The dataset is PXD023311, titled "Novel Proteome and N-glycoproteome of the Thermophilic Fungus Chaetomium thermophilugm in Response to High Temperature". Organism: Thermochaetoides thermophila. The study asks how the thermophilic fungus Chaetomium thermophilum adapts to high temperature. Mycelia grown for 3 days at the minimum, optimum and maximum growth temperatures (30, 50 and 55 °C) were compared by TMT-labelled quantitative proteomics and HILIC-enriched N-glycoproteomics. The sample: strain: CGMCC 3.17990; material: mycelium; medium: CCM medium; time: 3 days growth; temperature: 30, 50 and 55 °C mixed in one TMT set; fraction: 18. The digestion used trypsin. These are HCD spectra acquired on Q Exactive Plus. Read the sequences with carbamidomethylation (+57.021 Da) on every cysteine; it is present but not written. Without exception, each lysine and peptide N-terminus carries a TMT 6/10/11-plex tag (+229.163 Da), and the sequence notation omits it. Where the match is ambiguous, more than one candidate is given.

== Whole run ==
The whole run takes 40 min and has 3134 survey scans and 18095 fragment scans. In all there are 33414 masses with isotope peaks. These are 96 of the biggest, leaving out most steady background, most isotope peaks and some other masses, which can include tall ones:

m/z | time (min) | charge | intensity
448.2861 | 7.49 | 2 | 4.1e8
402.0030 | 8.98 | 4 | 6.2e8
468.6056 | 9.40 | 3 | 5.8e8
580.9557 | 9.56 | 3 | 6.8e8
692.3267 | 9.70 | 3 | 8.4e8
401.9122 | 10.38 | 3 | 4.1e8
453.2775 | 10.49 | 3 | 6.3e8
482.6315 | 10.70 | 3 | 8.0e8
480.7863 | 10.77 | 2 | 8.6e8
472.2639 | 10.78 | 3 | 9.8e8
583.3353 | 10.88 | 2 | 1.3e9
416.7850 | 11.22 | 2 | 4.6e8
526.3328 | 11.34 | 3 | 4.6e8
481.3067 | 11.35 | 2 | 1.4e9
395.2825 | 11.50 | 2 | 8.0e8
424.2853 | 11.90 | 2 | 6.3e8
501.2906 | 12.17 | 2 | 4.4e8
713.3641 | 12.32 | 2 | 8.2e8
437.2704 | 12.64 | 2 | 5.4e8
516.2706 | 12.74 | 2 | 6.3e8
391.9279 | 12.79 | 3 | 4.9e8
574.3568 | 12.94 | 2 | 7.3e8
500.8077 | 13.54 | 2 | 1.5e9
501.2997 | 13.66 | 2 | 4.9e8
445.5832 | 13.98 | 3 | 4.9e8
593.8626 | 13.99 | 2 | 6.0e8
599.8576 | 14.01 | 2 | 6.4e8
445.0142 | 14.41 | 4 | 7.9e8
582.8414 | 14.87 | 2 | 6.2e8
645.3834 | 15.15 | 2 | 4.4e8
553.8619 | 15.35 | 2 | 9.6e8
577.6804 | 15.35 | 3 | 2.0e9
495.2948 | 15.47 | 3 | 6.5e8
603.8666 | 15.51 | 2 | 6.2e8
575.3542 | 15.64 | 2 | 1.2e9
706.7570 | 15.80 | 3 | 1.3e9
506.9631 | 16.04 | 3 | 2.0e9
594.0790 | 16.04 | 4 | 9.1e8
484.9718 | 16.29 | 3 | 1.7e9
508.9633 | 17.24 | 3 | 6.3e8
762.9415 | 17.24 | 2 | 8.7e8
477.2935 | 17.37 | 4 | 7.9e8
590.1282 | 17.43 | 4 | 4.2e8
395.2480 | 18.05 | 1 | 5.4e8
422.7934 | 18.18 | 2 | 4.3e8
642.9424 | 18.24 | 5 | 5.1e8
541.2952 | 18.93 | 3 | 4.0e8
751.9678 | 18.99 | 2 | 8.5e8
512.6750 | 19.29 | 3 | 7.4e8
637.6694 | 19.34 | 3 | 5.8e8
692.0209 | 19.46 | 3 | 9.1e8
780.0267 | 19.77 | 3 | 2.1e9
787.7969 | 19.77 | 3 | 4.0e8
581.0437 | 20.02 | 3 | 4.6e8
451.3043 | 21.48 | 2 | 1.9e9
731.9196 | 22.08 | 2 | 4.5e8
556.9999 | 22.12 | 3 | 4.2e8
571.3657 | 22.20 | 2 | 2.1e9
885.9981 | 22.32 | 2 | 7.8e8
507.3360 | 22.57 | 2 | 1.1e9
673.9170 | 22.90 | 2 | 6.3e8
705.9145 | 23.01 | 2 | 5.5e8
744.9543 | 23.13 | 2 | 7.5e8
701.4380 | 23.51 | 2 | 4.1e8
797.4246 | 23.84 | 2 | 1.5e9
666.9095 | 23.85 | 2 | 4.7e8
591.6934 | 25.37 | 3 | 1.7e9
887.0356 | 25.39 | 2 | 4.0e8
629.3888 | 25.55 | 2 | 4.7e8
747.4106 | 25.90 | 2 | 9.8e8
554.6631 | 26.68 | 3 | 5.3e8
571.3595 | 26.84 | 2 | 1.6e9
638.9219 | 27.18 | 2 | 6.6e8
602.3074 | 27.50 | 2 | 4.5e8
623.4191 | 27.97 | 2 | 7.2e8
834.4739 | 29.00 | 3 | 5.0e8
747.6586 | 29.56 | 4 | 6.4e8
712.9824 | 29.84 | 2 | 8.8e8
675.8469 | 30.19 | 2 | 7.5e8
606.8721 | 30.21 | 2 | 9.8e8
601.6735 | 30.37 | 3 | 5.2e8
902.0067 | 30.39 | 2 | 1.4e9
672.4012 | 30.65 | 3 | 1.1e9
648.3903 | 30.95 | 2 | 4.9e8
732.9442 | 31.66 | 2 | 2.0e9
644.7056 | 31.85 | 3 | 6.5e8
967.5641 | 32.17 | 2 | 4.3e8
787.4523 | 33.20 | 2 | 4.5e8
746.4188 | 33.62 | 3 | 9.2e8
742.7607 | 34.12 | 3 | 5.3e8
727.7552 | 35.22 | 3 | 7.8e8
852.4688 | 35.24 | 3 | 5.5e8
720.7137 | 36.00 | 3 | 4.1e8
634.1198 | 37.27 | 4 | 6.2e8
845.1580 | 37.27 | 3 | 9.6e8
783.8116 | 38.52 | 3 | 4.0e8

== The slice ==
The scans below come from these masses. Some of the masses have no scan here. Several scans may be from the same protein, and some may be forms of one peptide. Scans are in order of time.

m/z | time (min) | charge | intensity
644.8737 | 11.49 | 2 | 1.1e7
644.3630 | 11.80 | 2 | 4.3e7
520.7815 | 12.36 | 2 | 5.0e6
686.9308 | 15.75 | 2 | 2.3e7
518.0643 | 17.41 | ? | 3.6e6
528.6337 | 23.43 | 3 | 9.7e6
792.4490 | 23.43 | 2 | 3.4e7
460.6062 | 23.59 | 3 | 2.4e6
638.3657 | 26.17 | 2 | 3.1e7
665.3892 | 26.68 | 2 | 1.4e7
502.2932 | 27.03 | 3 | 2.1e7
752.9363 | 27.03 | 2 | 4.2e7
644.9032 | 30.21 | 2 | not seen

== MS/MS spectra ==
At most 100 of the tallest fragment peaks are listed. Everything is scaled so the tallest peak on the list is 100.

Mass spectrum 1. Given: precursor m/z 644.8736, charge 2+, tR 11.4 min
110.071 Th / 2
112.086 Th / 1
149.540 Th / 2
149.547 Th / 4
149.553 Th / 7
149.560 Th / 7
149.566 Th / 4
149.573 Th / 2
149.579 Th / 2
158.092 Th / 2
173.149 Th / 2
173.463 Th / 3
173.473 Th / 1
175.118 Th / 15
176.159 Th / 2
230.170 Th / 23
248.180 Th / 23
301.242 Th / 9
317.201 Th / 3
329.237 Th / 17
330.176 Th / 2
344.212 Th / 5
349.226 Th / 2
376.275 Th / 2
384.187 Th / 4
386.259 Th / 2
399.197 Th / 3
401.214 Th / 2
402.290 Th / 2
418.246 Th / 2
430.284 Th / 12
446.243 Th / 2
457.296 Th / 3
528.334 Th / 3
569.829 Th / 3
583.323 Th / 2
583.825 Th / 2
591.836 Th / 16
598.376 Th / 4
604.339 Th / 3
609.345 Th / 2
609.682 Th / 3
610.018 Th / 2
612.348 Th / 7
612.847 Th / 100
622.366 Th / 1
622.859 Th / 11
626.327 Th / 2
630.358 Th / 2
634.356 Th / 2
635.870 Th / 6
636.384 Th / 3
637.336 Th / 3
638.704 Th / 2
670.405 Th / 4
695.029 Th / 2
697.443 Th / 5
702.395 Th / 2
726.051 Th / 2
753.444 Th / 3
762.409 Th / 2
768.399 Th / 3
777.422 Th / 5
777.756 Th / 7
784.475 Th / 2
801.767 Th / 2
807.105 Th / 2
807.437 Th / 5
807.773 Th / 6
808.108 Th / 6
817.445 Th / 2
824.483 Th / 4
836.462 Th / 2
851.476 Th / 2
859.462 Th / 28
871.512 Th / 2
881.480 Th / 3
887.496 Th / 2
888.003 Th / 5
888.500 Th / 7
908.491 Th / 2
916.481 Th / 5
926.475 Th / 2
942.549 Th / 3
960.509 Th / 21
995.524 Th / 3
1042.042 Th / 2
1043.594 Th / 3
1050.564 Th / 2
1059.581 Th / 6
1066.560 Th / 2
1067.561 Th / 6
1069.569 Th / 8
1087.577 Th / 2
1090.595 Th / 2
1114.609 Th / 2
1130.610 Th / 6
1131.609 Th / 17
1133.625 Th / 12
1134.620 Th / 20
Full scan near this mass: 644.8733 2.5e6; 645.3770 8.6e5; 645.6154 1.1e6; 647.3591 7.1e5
Marked peaks: 175.118 y1; 762.409 y8; 859.462 y9; 960.509 y10; 329.237 b1; 430.284 b2; 598.376 b4; 697.443 b5; 784.475 b6; 871.512 b7; 942.549 b8; 1043.594 b9; 158.092 y1-NH3; 330.176 y3-NH3; 401.214 y4-NH3; 301.242 a1; 402.290 a2; 635.870 precursor-H2O(2+); 112.086 Imm-R-NH3; 230.170 tag ion
Best hit: VTPAVSSATAR 99%
Protein: Putative rho-GTPase-activating protein (CTHT_0029220, G0S834, Chaetomium thermophilum)

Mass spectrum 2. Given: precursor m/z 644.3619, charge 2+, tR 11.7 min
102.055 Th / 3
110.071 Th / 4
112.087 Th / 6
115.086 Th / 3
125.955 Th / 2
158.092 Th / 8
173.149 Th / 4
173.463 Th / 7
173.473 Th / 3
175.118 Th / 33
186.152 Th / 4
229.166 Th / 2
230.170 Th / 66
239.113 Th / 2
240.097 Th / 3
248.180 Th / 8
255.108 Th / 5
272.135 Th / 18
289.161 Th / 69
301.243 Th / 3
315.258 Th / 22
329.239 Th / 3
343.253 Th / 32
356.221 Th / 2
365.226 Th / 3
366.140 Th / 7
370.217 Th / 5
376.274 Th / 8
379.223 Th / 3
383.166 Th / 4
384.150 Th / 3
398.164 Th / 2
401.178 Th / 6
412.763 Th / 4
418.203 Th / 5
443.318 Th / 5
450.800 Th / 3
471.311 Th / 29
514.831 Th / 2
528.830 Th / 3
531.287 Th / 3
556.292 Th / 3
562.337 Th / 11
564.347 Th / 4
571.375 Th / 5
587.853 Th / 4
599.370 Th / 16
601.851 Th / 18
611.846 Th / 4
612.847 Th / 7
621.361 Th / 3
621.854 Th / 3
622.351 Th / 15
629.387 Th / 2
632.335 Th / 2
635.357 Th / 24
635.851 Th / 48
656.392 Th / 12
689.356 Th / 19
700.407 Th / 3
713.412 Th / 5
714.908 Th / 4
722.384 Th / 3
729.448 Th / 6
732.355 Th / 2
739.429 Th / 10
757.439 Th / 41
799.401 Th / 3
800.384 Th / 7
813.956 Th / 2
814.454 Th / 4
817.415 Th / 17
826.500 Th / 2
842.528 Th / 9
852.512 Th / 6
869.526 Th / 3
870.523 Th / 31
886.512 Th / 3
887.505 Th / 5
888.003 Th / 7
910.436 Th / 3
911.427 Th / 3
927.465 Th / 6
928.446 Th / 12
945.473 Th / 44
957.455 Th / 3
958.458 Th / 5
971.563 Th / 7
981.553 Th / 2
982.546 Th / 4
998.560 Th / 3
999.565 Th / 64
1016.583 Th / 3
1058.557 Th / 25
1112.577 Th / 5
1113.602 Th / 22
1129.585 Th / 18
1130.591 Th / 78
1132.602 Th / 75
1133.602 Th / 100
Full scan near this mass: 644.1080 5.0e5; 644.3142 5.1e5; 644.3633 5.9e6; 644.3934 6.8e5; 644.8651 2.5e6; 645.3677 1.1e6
Marked peaks: 175.118 y1; 289.161 y2; 418.203 y3; 531.287 y4; 632.335 y5; 689.356 y6; 817.415 y7; 945.473 y8; 343.253 b1; 471.311 b2; 599.370 b3; 656.392 b4; 757.439 b5; 870.523 b6; 999.565 b7; 1113.602 b8; 158.092 y1-NH3; 272.135 y2-NH3; 401.178 y3-NH3; 799.401 y7-H2O; 800.384 y7-NH3; 927.465 y8-H2O; 928.446 y8-NH3; 739.429 b5-H2O; 852.512 b6-H2O; 981.553 b7-H2O; 982.546 b7-NH3; 315.258 a1; 443.318 a2; 571.375 a3; 729.448 a5; 842.528 a6; 971.563 a7; 635.357 precursor-H2O(2+); 635.851 precursor-NH3(2+); 102.055 Imm-E; 112.087 Imm-R-NH3; 230.170 tag ion
Best hit: LQQGTIENR 99%
Protein: Putative rho-GTPase-activating protein (CTHT_0029220, G0S834, Chaetomium thermophilum)

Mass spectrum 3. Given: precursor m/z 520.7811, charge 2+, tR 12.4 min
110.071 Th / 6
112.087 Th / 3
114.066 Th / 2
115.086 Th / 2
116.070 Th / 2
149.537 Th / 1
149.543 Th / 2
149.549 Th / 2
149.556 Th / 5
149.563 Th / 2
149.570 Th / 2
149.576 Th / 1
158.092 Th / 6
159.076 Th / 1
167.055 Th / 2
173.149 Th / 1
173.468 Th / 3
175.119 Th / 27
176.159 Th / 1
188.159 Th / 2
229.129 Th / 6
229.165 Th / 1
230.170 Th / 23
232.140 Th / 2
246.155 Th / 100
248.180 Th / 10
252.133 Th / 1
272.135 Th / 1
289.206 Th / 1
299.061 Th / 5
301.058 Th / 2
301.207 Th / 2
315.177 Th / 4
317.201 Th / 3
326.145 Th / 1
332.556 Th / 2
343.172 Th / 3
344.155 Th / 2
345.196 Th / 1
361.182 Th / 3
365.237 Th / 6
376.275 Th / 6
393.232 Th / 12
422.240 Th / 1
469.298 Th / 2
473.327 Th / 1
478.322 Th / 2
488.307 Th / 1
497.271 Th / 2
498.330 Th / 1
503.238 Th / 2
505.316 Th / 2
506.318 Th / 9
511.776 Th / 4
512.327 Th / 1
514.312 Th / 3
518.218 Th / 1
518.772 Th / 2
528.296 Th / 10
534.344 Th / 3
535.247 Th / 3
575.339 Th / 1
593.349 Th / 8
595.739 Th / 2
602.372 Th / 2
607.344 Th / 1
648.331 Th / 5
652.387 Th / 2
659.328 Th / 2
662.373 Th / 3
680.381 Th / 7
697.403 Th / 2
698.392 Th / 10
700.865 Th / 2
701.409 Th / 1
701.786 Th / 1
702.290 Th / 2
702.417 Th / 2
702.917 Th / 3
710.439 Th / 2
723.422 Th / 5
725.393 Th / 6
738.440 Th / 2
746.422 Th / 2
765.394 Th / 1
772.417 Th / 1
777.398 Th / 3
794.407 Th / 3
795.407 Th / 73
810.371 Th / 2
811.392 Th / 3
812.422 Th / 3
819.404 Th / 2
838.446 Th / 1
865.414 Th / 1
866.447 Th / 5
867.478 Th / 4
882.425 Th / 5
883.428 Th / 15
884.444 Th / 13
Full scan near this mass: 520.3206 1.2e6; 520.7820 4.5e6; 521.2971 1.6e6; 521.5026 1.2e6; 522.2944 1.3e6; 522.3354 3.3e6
Marked peaks: 175.119 y1; 246.155 y2; 361.182 y3; 535.247 y5; 648.331 y6; 393.232 b1; 506.318 b2; 593.349 b3; 680.381 b4; 795.407 b5; 866.447 b6; 158.092 y1-NH3; 229.129 y2-NH3; 343.172 y3-H2O; 344.155 y3-NH3; 518.218 y5-NH3; 488.307 b2-H2O; 575.339 b3-H2O; 662.373 b4-H2O; 777.398 b5-H2O; 365.237 a1; 478.322 a2; 652.387 a4; 838.446 a6; 511.776 precursor-H2O(2+); 112.087 Imm-R-NH3; 230.170 tag ion
Best hit: YLSSN[+0.9840]AR 99%
Protein: DnaJ homolog 1, mitochondrial (CTHT_0030270, G0S3Q7, Chaetomium thermophilum)

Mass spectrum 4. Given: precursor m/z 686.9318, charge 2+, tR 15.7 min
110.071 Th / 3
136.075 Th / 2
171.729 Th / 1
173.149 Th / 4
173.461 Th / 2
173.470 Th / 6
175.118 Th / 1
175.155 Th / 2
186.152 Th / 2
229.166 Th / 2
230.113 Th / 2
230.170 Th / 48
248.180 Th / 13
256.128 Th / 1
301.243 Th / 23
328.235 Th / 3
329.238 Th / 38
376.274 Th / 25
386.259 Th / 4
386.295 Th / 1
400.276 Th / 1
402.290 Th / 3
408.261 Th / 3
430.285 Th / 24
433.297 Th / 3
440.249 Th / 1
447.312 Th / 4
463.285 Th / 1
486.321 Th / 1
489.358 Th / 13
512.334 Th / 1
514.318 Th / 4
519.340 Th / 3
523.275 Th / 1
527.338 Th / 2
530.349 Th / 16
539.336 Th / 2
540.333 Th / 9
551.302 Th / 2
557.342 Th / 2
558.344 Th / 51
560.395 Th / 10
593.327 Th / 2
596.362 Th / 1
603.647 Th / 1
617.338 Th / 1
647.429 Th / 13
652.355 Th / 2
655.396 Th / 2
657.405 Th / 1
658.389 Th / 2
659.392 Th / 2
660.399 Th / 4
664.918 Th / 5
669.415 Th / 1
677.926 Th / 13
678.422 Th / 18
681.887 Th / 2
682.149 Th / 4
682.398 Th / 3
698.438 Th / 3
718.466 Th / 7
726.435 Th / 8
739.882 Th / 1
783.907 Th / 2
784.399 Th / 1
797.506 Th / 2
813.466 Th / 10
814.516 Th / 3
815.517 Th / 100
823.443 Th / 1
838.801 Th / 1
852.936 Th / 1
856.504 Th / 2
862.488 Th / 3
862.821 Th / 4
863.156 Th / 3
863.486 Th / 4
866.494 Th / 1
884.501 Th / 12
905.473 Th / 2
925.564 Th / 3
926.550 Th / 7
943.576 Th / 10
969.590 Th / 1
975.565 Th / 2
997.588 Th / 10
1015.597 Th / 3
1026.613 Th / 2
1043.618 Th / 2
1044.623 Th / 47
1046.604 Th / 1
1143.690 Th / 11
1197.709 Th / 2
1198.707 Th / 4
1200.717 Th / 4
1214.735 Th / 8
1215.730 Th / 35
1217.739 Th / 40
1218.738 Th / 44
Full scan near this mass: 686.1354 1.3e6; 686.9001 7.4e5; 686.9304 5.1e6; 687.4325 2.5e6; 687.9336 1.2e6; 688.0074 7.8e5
Marked peaks: 376.274 y1; 489.358 y2; 560.395 y3; 647.429 y4; 718.466 y5; 815.517 y6; 408.261 y6(2+); 943.576 y7; 1044.623 y8; 329.238 b1; 430.285 b2; 558.344 b3; 655.396 b4; 726.435 b5; 813.466 b6; 884.501 b7; 997.588 b8; 797.506 y6-H2O; 925.564 y7-H2O; 926.550 y7-NH3; 463.285 y7-H2O(2+); 1026.613 y8-H2O; 540.333 b3-H2O; 866.494 b7-H2O; 301.243 a1; 402.290 a2; 530.349 a3; 698.438 a5; 856.504 a7; 969.590 a8; 677.926 precursor-H2O(2+); 678.422 precursor-NH3(2+); 230.113 int(TQ); 256.128 int(PAS); 440.249 int(PASAL); 230.170 tag ion
Best hit: VTQPASALK 99%
Protein: Nucleoporin NUP170 (NUP170, G0S7B6, Chaetomium thermophilum)

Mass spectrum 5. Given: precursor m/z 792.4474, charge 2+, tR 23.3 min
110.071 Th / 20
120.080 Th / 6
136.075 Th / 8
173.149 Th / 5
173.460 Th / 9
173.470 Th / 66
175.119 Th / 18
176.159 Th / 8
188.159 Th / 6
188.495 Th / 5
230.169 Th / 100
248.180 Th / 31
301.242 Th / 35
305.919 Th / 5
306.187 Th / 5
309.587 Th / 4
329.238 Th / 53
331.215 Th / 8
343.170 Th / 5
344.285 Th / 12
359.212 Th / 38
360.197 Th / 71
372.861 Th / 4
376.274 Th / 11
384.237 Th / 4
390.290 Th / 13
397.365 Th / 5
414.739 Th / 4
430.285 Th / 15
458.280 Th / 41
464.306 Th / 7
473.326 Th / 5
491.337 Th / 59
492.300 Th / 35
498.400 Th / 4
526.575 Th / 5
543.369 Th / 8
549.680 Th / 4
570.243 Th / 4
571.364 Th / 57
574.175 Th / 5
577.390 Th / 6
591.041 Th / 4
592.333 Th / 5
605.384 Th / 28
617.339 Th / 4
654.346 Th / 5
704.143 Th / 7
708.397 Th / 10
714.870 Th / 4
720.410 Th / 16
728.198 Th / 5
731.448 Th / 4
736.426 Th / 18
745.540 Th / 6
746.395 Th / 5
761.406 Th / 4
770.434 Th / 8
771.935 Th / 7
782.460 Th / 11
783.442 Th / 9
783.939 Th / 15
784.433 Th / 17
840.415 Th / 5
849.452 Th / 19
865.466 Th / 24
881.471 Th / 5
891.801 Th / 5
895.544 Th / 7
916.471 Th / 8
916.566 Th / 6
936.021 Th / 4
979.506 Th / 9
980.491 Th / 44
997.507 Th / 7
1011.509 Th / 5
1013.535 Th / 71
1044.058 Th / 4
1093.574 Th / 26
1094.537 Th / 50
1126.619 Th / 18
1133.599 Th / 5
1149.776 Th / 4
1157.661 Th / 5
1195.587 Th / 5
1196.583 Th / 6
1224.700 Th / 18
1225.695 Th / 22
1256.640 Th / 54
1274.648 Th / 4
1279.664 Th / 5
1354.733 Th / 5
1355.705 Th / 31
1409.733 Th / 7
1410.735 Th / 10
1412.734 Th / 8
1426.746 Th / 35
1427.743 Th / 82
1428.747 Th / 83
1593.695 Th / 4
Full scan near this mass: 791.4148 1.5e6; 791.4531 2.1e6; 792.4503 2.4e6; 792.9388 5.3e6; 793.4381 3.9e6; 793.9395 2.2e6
Marked peaks: 175.119 y1; 360.197 y3; 1013.535 y10; 1126.619 y11; 1225.695 y12; 359.212 b1; 458.280 b2; 571.364 b3; 782.460 b6; 895.544 b7; 1224.700 b10; 343.170 y3-NH3; 784.433 y7-H2O; 331.215 a1; 430.285 a2; 543.369 a3; 783.442 precursor-H2O(2+); 783.939 precursor-NH3(2+); 230.169 tag ion
Best hit: EVLPGGITIDGQR 99%
Protein: Uncharacterized protein (CTHT_0020030, G0S382, Chaetomium thermophilum)

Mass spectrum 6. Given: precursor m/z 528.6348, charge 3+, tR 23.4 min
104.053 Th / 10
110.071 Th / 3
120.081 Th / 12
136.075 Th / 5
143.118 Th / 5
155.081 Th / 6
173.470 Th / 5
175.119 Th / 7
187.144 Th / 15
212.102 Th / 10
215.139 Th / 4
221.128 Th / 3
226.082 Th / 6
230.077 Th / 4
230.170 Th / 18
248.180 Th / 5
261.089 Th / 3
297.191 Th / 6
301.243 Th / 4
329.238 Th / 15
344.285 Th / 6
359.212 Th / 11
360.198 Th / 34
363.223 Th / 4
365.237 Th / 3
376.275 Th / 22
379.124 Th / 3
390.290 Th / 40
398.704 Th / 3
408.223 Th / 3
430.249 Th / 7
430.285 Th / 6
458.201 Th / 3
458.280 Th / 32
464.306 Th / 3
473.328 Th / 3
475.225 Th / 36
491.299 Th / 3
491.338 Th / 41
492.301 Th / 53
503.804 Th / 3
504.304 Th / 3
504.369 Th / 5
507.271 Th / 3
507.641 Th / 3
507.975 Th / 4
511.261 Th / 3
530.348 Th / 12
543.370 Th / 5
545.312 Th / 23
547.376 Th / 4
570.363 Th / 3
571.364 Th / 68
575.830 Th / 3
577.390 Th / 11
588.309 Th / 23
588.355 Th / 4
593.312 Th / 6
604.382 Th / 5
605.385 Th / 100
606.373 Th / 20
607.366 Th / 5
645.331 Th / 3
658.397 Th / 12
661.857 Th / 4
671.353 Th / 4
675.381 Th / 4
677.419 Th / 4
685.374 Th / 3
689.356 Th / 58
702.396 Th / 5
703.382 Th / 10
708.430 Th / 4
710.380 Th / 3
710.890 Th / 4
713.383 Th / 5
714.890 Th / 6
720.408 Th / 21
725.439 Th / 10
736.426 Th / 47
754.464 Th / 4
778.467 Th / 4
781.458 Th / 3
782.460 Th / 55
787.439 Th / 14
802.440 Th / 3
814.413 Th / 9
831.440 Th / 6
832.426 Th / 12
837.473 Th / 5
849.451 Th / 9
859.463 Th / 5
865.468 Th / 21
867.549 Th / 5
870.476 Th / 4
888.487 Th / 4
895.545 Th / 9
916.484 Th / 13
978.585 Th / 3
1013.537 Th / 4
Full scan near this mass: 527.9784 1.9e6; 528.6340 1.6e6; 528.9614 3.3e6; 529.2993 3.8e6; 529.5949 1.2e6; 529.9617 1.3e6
Same neutral mass as scan 5, at another charge and at about the same time. Shared peaks include scan 5's b1, b2, b3, b6, b7, y1, y3 and y10.
Marked peaks: 175.119 y1; 360.198 y3; 475.225 y4; 588.309 y5; 689.356 y6; 802.440 y7; 859.463 y8; 916.484 y9; 1013.537 y10; 507.271 y10(2+); 359.212 b1; 458.280 b2; 571.364 b3; 725.439 b5; 782.460 b6; 895.545 b7; 458.201 y4-NH3; 978.585 b8-H2O; 430.285 a2; 543.370 a3; 754.464 a6; 867.549 a7; 212.102 int(PGG); 230.170 tag ion
Best hit: EVLPGGITIDGQR 99%
Protein: Uncharacterized protein (CTHT_0020030, G0S382, Chaetomium thermophilum)

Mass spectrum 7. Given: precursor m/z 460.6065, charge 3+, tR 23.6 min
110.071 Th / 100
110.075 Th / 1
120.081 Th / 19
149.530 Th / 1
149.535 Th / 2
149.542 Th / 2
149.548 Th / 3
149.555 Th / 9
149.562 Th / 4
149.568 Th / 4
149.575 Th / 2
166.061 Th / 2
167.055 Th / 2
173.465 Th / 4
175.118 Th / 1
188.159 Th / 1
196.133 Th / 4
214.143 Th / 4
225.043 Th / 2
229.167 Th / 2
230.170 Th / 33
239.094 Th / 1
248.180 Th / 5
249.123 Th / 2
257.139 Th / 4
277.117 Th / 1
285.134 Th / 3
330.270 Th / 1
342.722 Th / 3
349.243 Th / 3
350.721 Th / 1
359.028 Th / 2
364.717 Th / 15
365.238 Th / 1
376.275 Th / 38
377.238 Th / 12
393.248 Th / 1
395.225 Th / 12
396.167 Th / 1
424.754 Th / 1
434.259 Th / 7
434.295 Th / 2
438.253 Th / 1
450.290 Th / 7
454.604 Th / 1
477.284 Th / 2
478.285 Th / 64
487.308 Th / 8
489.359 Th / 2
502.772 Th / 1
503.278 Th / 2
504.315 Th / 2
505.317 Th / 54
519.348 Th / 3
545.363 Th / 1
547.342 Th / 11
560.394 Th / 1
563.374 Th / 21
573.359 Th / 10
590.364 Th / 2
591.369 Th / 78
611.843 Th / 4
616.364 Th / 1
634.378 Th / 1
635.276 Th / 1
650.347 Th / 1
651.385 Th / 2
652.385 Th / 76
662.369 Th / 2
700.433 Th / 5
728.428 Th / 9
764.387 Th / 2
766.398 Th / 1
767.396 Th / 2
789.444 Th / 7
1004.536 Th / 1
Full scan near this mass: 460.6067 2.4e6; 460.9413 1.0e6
Marked peaks: 376.275 y1; 505.317 y2; 652.385 y3; 728.428 b4; 1004.536 b6; 487.308 y2-H2O; 634.378 y3-H2O; 700.433 a4; 454.604 precursor-H2O(3+); 120.081 Imm-F; 230.170 tag ion
Best hit: LWQAFEK 90%
Protein: SWIRM domain-containing protein (CTHT_0011140, G0S0T2, Chaetomium thermophilum)

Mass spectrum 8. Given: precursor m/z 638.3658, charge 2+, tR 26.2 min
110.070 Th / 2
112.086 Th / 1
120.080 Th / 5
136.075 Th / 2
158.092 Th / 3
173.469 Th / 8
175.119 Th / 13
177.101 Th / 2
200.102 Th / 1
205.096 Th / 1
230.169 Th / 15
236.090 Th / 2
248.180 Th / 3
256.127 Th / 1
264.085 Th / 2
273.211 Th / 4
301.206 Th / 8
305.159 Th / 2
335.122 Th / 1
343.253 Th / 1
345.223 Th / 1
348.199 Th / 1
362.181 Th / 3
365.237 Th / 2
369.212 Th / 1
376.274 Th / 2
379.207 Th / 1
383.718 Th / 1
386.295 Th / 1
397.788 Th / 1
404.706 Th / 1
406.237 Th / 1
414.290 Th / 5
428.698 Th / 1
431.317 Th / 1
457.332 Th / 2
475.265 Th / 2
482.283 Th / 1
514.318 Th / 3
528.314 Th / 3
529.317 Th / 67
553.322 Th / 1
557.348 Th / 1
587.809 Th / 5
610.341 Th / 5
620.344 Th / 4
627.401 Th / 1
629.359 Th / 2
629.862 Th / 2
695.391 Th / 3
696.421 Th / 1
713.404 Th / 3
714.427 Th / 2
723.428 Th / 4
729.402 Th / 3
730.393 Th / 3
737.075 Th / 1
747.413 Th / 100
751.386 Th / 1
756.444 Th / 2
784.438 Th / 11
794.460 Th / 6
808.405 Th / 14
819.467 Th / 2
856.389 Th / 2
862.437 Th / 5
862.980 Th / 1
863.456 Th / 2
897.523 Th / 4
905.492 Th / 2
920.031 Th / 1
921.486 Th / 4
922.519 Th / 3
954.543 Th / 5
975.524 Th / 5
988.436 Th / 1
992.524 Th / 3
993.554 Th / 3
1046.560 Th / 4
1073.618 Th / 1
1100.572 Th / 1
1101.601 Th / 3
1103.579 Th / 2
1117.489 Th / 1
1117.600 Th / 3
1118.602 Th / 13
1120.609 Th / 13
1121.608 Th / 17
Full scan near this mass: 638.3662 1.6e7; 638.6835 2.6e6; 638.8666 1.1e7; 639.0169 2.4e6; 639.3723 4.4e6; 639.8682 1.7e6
Marked peaks: 175.119 y1; 379.207 y3; 747.413 y7; 862.437 y8; 975.524 y9; 301.206 b1; 414.290 b2; 529.317 b3; 713.404 b5; 784.438 b6; 897.523 b7; 954.543 b8; 1101.601 b9; 158.092 y1-NH3; 305.159 y2-NH3; 362.181 y3-NH3; 475.265 y4-NH3; 729.402 y7-H2O; 730.393 y7-NH3; 695.391 b5-H2O; 273.211 a1; 386.295 a2; 756.444 a6; 1073.618 a9; 629.359 precursor-H2O(2+); 177.101 int(GF-CO); 205.096 int(GF); 256.127 int(PSA); 369.212 int(PSAL); 112.086 Imm-R-NH3; 120.080 Imm-F; 230.169 tag ion; 629.862 precursor-H2O(2+) M+1
Best hit: ALDPSALGFR 99%
Protein: Nucleoporin NUP170 (NUP170, G0S7B6, Chaetomium thermophilum)
Likely also present: STTTMGLAQALGAHLGR (3+), giving 345.223 y3; 482.283 y4; 553.322 y5; 610.341 y6; 620.344 b4; 723.428 y7; 751.386 b5; 794.460 y8; 808.405 b6; 921.486 b7; 922.519 y9; 992.524 b8; 993.554 y10

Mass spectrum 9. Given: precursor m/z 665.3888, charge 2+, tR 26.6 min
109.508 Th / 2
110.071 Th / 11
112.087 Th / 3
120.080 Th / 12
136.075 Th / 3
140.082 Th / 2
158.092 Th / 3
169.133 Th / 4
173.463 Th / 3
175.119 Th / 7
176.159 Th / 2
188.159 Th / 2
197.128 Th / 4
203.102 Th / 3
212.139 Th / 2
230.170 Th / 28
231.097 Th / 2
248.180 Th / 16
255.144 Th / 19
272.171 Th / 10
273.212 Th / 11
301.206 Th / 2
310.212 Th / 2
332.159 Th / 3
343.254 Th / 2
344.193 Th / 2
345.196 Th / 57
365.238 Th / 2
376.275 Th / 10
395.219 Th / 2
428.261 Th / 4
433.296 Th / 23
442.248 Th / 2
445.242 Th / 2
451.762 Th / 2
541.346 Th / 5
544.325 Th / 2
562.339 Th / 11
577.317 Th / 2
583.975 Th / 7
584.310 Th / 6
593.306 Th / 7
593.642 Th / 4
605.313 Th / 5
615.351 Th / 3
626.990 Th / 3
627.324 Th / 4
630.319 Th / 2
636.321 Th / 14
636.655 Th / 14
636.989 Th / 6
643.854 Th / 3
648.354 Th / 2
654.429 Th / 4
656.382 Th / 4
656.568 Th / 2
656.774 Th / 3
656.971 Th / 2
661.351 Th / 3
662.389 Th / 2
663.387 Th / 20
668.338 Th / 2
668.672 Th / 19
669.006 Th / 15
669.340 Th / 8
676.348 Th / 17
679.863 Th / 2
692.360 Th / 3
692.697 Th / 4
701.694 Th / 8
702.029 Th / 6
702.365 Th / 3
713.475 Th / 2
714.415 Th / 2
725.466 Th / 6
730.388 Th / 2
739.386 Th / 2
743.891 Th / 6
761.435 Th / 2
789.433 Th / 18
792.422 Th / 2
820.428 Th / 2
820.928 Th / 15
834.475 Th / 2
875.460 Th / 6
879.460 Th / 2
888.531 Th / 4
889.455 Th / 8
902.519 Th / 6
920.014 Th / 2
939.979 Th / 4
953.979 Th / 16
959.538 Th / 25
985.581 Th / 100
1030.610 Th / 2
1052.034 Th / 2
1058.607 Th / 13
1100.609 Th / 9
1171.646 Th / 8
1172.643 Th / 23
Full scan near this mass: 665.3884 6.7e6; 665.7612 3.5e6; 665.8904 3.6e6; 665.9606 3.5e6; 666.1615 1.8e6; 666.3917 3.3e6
Marked peaks: 175.119 y1; 272.171 y2; 428.261 y4; 541.346 y5; 654.429 y6; 725.466 y7; 888.531 y8; 985.581 y9; 345.196 b1; 442.248 b2; 605.313 b3; 676.348 b4; 789.433 b5; 902.519 b6; 959.538 b7; 1058.607 b8; 158.092 y1-NH3; 255.144 y2-NH3; 577.317 a3; 648.354 a4; 761.435 a5; 1030.610 a8; 656.382 precursor-H2O(2+); 169.133 int(VP-CO); 197.128 int(VP); 332.159 int(PYA); 445.242 int(PYAI); 615.351 int(PYAILG); 112.087 Imm-R-NH3; 136.075 Imm-Y; 230.170 tag ion
Best hit: DPYAILGVPR 99%
Protein: DnaJ homolog 1, mitochondrial (CTHT_0030270, G0S3Q7, Chaetomium thermophilum)

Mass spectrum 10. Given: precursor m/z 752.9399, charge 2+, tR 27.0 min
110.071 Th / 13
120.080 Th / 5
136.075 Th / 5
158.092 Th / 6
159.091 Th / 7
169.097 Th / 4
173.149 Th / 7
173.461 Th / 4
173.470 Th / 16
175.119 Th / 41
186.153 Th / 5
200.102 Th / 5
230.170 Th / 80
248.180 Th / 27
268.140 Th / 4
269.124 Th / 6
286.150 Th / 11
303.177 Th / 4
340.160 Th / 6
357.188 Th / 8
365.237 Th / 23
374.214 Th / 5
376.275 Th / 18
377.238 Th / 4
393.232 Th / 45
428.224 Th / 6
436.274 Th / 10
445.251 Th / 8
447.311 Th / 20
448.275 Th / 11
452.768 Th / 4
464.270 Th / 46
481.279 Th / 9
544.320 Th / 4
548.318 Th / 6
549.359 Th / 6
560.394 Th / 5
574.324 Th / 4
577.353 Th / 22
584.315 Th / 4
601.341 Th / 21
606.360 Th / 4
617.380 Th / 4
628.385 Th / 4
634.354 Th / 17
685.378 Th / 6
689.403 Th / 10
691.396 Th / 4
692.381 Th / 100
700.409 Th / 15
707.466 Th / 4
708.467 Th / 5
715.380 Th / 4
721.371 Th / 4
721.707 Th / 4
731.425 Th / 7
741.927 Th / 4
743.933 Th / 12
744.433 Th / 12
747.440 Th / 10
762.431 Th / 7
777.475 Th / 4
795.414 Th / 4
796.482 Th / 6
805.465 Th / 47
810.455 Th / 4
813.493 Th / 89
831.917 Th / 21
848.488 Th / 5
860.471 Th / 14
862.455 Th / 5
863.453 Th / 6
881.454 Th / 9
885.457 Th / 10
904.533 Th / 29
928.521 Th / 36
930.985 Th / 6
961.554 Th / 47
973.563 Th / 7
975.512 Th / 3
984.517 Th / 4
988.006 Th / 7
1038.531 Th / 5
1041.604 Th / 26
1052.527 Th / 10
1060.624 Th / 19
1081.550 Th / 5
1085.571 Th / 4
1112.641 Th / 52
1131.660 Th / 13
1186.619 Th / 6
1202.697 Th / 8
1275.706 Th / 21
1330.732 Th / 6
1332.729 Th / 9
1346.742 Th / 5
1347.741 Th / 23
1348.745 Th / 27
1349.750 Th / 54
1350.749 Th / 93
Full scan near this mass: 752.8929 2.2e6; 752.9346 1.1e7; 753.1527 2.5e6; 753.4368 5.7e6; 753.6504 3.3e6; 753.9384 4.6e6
Marked peaks: 175.119 y1; 303.177 y2; 374.214 y3; 445.251 y4; 544.320 y5; 601.341 y6; 700.409 y7; 813.493 y8; 928.521 y9; 1041.604 y10; 1112.641 y11; 393.232 b1; 464.270 b2; 577.353 b3; 692.381 b4; 805.465 b5; 904.533 b6; 961.554 b7; 1060.624 b8; 1131.660 b9; 1202.697 b10; 158.092 y1-NH3; 286.150 y2-NH3; 357.188 y3-NH3; 428.224 y4-NH3; 584.315 y6-NH3; 365.237 a1; 436.274 a2; 549.359 a3; 777.475 a5; 743.933 precursor-H2O(2+); 200.102 int(AQ); 136.075 Imm-Y; 230.170 tag ion; 744.433 precursor-H2O(2+) M+1
Best hit: YAIDLVGVAAQR 99%
Protein: Uncharacterized protein (CTHT_0020030, G0S382, Chaetomium thermophilum)

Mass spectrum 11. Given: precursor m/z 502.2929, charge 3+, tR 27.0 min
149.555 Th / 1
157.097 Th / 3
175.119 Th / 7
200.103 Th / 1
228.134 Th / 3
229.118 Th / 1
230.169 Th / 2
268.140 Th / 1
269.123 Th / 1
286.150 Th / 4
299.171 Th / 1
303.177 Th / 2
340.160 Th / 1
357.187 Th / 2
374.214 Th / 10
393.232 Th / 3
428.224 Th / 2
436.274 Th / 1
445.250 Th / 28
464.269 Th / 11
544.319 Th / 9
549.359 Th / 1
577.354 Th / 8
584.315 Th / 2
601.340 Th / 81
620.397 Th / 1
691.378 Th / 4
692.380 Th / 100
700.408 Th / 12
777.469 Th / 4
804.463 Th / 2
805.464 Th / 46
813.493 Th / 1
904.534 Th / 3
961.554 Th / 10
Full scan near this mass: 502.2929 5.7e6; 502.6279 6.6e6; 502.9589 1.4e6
The same neutral mass as scan 10, at another charge and at about the same time. The peaks in common include scan 10's y1, y2, y3, y4, y5, y6, y7 and y8.
Marked peaks: 175.119 y1; 303.177 y2; 374.214 y3; 445.250 y4; 544.319 y5; 601.340 y6; 700.408 y7; 813.493 y8; 393.232 b1; 464.269 b2; 577.354 b3; 692.380 b4; 805.464 b5; 904.534 b6; 961.554 b7; 286.150 y2-NH3; 357.187 y3-NH3; 428.224 y4-NH3; 584.315 y6-NH3; 436.274 a2; 549.359 a3; 777.469 a5; 157.097 int(VG); 200.103 int(AQ); 228.134 int(GVA); 229.118 int(ID); 299.171 int(GVAA); 230.169 tag ion
Best hit: YAIDLVGVAAQR 99%
Protein: Uncharacterized protein (CTHT_0020030, G0S382, Chaetomium thermophilum)

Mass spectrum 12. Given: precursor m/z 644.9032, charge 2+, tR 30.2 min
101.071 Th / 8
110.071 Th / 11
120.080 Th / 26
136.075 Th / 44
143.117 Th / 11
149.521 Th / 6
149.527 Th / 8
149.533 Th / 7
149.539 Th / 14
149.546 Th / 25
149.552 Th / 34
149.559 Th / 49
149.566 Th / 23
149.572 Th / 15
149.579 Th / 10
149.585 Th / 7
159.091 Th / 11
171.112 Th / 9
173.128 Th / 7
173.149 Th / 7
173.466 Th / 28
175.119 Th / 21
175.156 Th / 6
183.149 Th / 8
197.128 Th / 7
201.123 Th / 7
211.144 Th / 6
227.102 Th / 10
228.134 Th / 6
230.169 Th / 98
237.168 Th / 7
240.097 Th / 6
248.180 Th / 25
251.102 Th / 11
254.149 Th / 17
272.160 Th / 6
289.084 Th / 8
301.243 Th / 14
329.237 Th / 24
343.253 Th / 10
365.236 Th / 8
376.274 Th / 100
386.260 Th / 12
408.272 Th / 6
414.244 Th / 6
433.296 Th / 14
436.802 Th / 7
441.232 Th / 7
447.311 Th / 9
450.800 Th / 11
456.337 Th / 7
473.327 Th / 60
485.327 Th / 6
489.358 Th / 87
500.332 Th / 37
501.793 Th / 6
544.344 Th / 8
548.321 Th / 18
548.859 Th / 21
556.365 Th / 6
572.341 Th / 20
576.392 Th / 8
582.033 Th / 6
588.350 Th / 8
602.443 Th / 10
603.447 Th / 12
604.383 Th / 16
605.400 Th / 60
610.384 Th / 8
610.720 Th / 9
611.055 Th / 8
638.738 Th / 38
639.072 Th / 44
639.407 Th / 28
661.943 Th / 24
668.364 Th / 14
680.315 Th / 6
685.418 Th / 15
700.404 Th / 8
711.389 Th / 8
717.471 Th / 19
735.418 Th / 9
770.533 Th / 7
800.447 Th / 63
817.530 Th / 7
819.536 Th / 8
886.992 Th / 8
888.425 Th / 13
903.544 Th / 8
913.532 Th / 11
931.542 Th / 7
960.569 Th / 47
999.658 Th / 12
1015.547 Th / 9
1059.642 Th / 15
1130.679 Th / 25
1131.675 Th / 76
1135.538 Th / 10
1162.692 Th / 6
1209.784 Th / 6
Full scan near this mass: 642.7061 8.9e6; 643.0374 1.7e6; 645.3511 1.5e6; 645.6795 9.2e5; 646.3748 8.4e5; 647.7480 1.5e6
Marked peaks: 376.274 y1; 489.358 y2; 604.383 y3; 717.471 y4; 903.544 y5; 960.569 y6; 329.237 b1; 386.260 b2; 572.341 b3; 685.418 b4; 800.447 b5; 913.532 b6; 301.243 a1; 544.344 a3; 159.091 Imm-W; 230.169 tag ion
Best hit: VGWLDIK 99%
Protein: SWIRM domain-containing protein (CTHT_0011140, G0S0T2, Chaetomium thermophilum)

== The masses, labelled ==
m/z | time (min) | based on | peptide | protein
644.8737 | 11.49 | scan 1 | VTPAVSSATAR | Putative rho-GTPase-activating protein (G0S834)
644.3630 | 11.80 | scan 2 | LQQGTIENR | Putative rho-GTPase-activating protein (G0S834)
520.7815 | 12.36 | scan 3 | YLSSN[+0.9840]AR | DnaJ homolog 1, mitochondrial (G0S3Q7)
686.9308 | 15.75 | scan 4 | VTQPASALK | NUP170
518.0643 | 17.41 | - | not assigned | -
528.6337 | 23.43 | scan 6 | EVLPGGITIDGQR | Uncharacterized protein (G0S382)
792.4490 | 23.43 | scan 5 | EVLPGGITIDGQR | Uncharacterized protein (G0S382)
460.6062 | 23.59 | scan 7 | LWQAFEK | SWIRM domain-containing protein (G0S0T2)
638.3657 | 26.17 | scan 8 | ALDPSALGFR | NUP170
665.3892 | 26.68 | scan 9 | DPYAILGVPR | DnaJ homolog 1, mitochondrial (G0S3Q7)
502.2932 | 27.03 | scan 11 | YAIDLVGVAAQR | Uncharacterized protein (G0S382)
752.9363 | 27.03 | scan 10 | YAIDLVGVAAQR | Uncharacterized protein (G0S382)
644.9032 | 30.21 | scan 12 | VGWLDIK | SWIRM domain-containing protein (G0S0T2)

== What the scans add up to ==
- Scans 1 and 2: 2 peptides of Putative rho-GTPase-activating protein (CTHT_0029220, G0S834, Chaetomium thermophilum). These scans cover residues 24-32 and 858-868 of its 899 residues.
- Scans 3 and 9: 2 peptides of DnaJ homolog 1, mitochondrial (CTHT_0030270, G0S3Q7, Chaetomium thermophilum). These scans cover residues 40-49 and 404-410 of its 490 residues.
- Scans 4 and 8: 2 peptides of Nucleoporin NUP170 (NUP170, G0S7B6, Chaetomium thermophilum). These scans cover residues 461-470 and 501-509 of its 1416 residues.
- Scans 5, 6, 10 and 11: 2 peptides of Uncharacterized protein (CTHT_0020030, G0S382, Chaetomium thermophilum). These scans cover residues 210-221 and 378-390 of its 531 residues.
- Scans 7 and 12: 2 peptides of SWIRM domain-containing protein (CTHT_0011140, G0S0T2, Chaetomium thermophilum). These scans cover residues 390-403 of its 412 residues.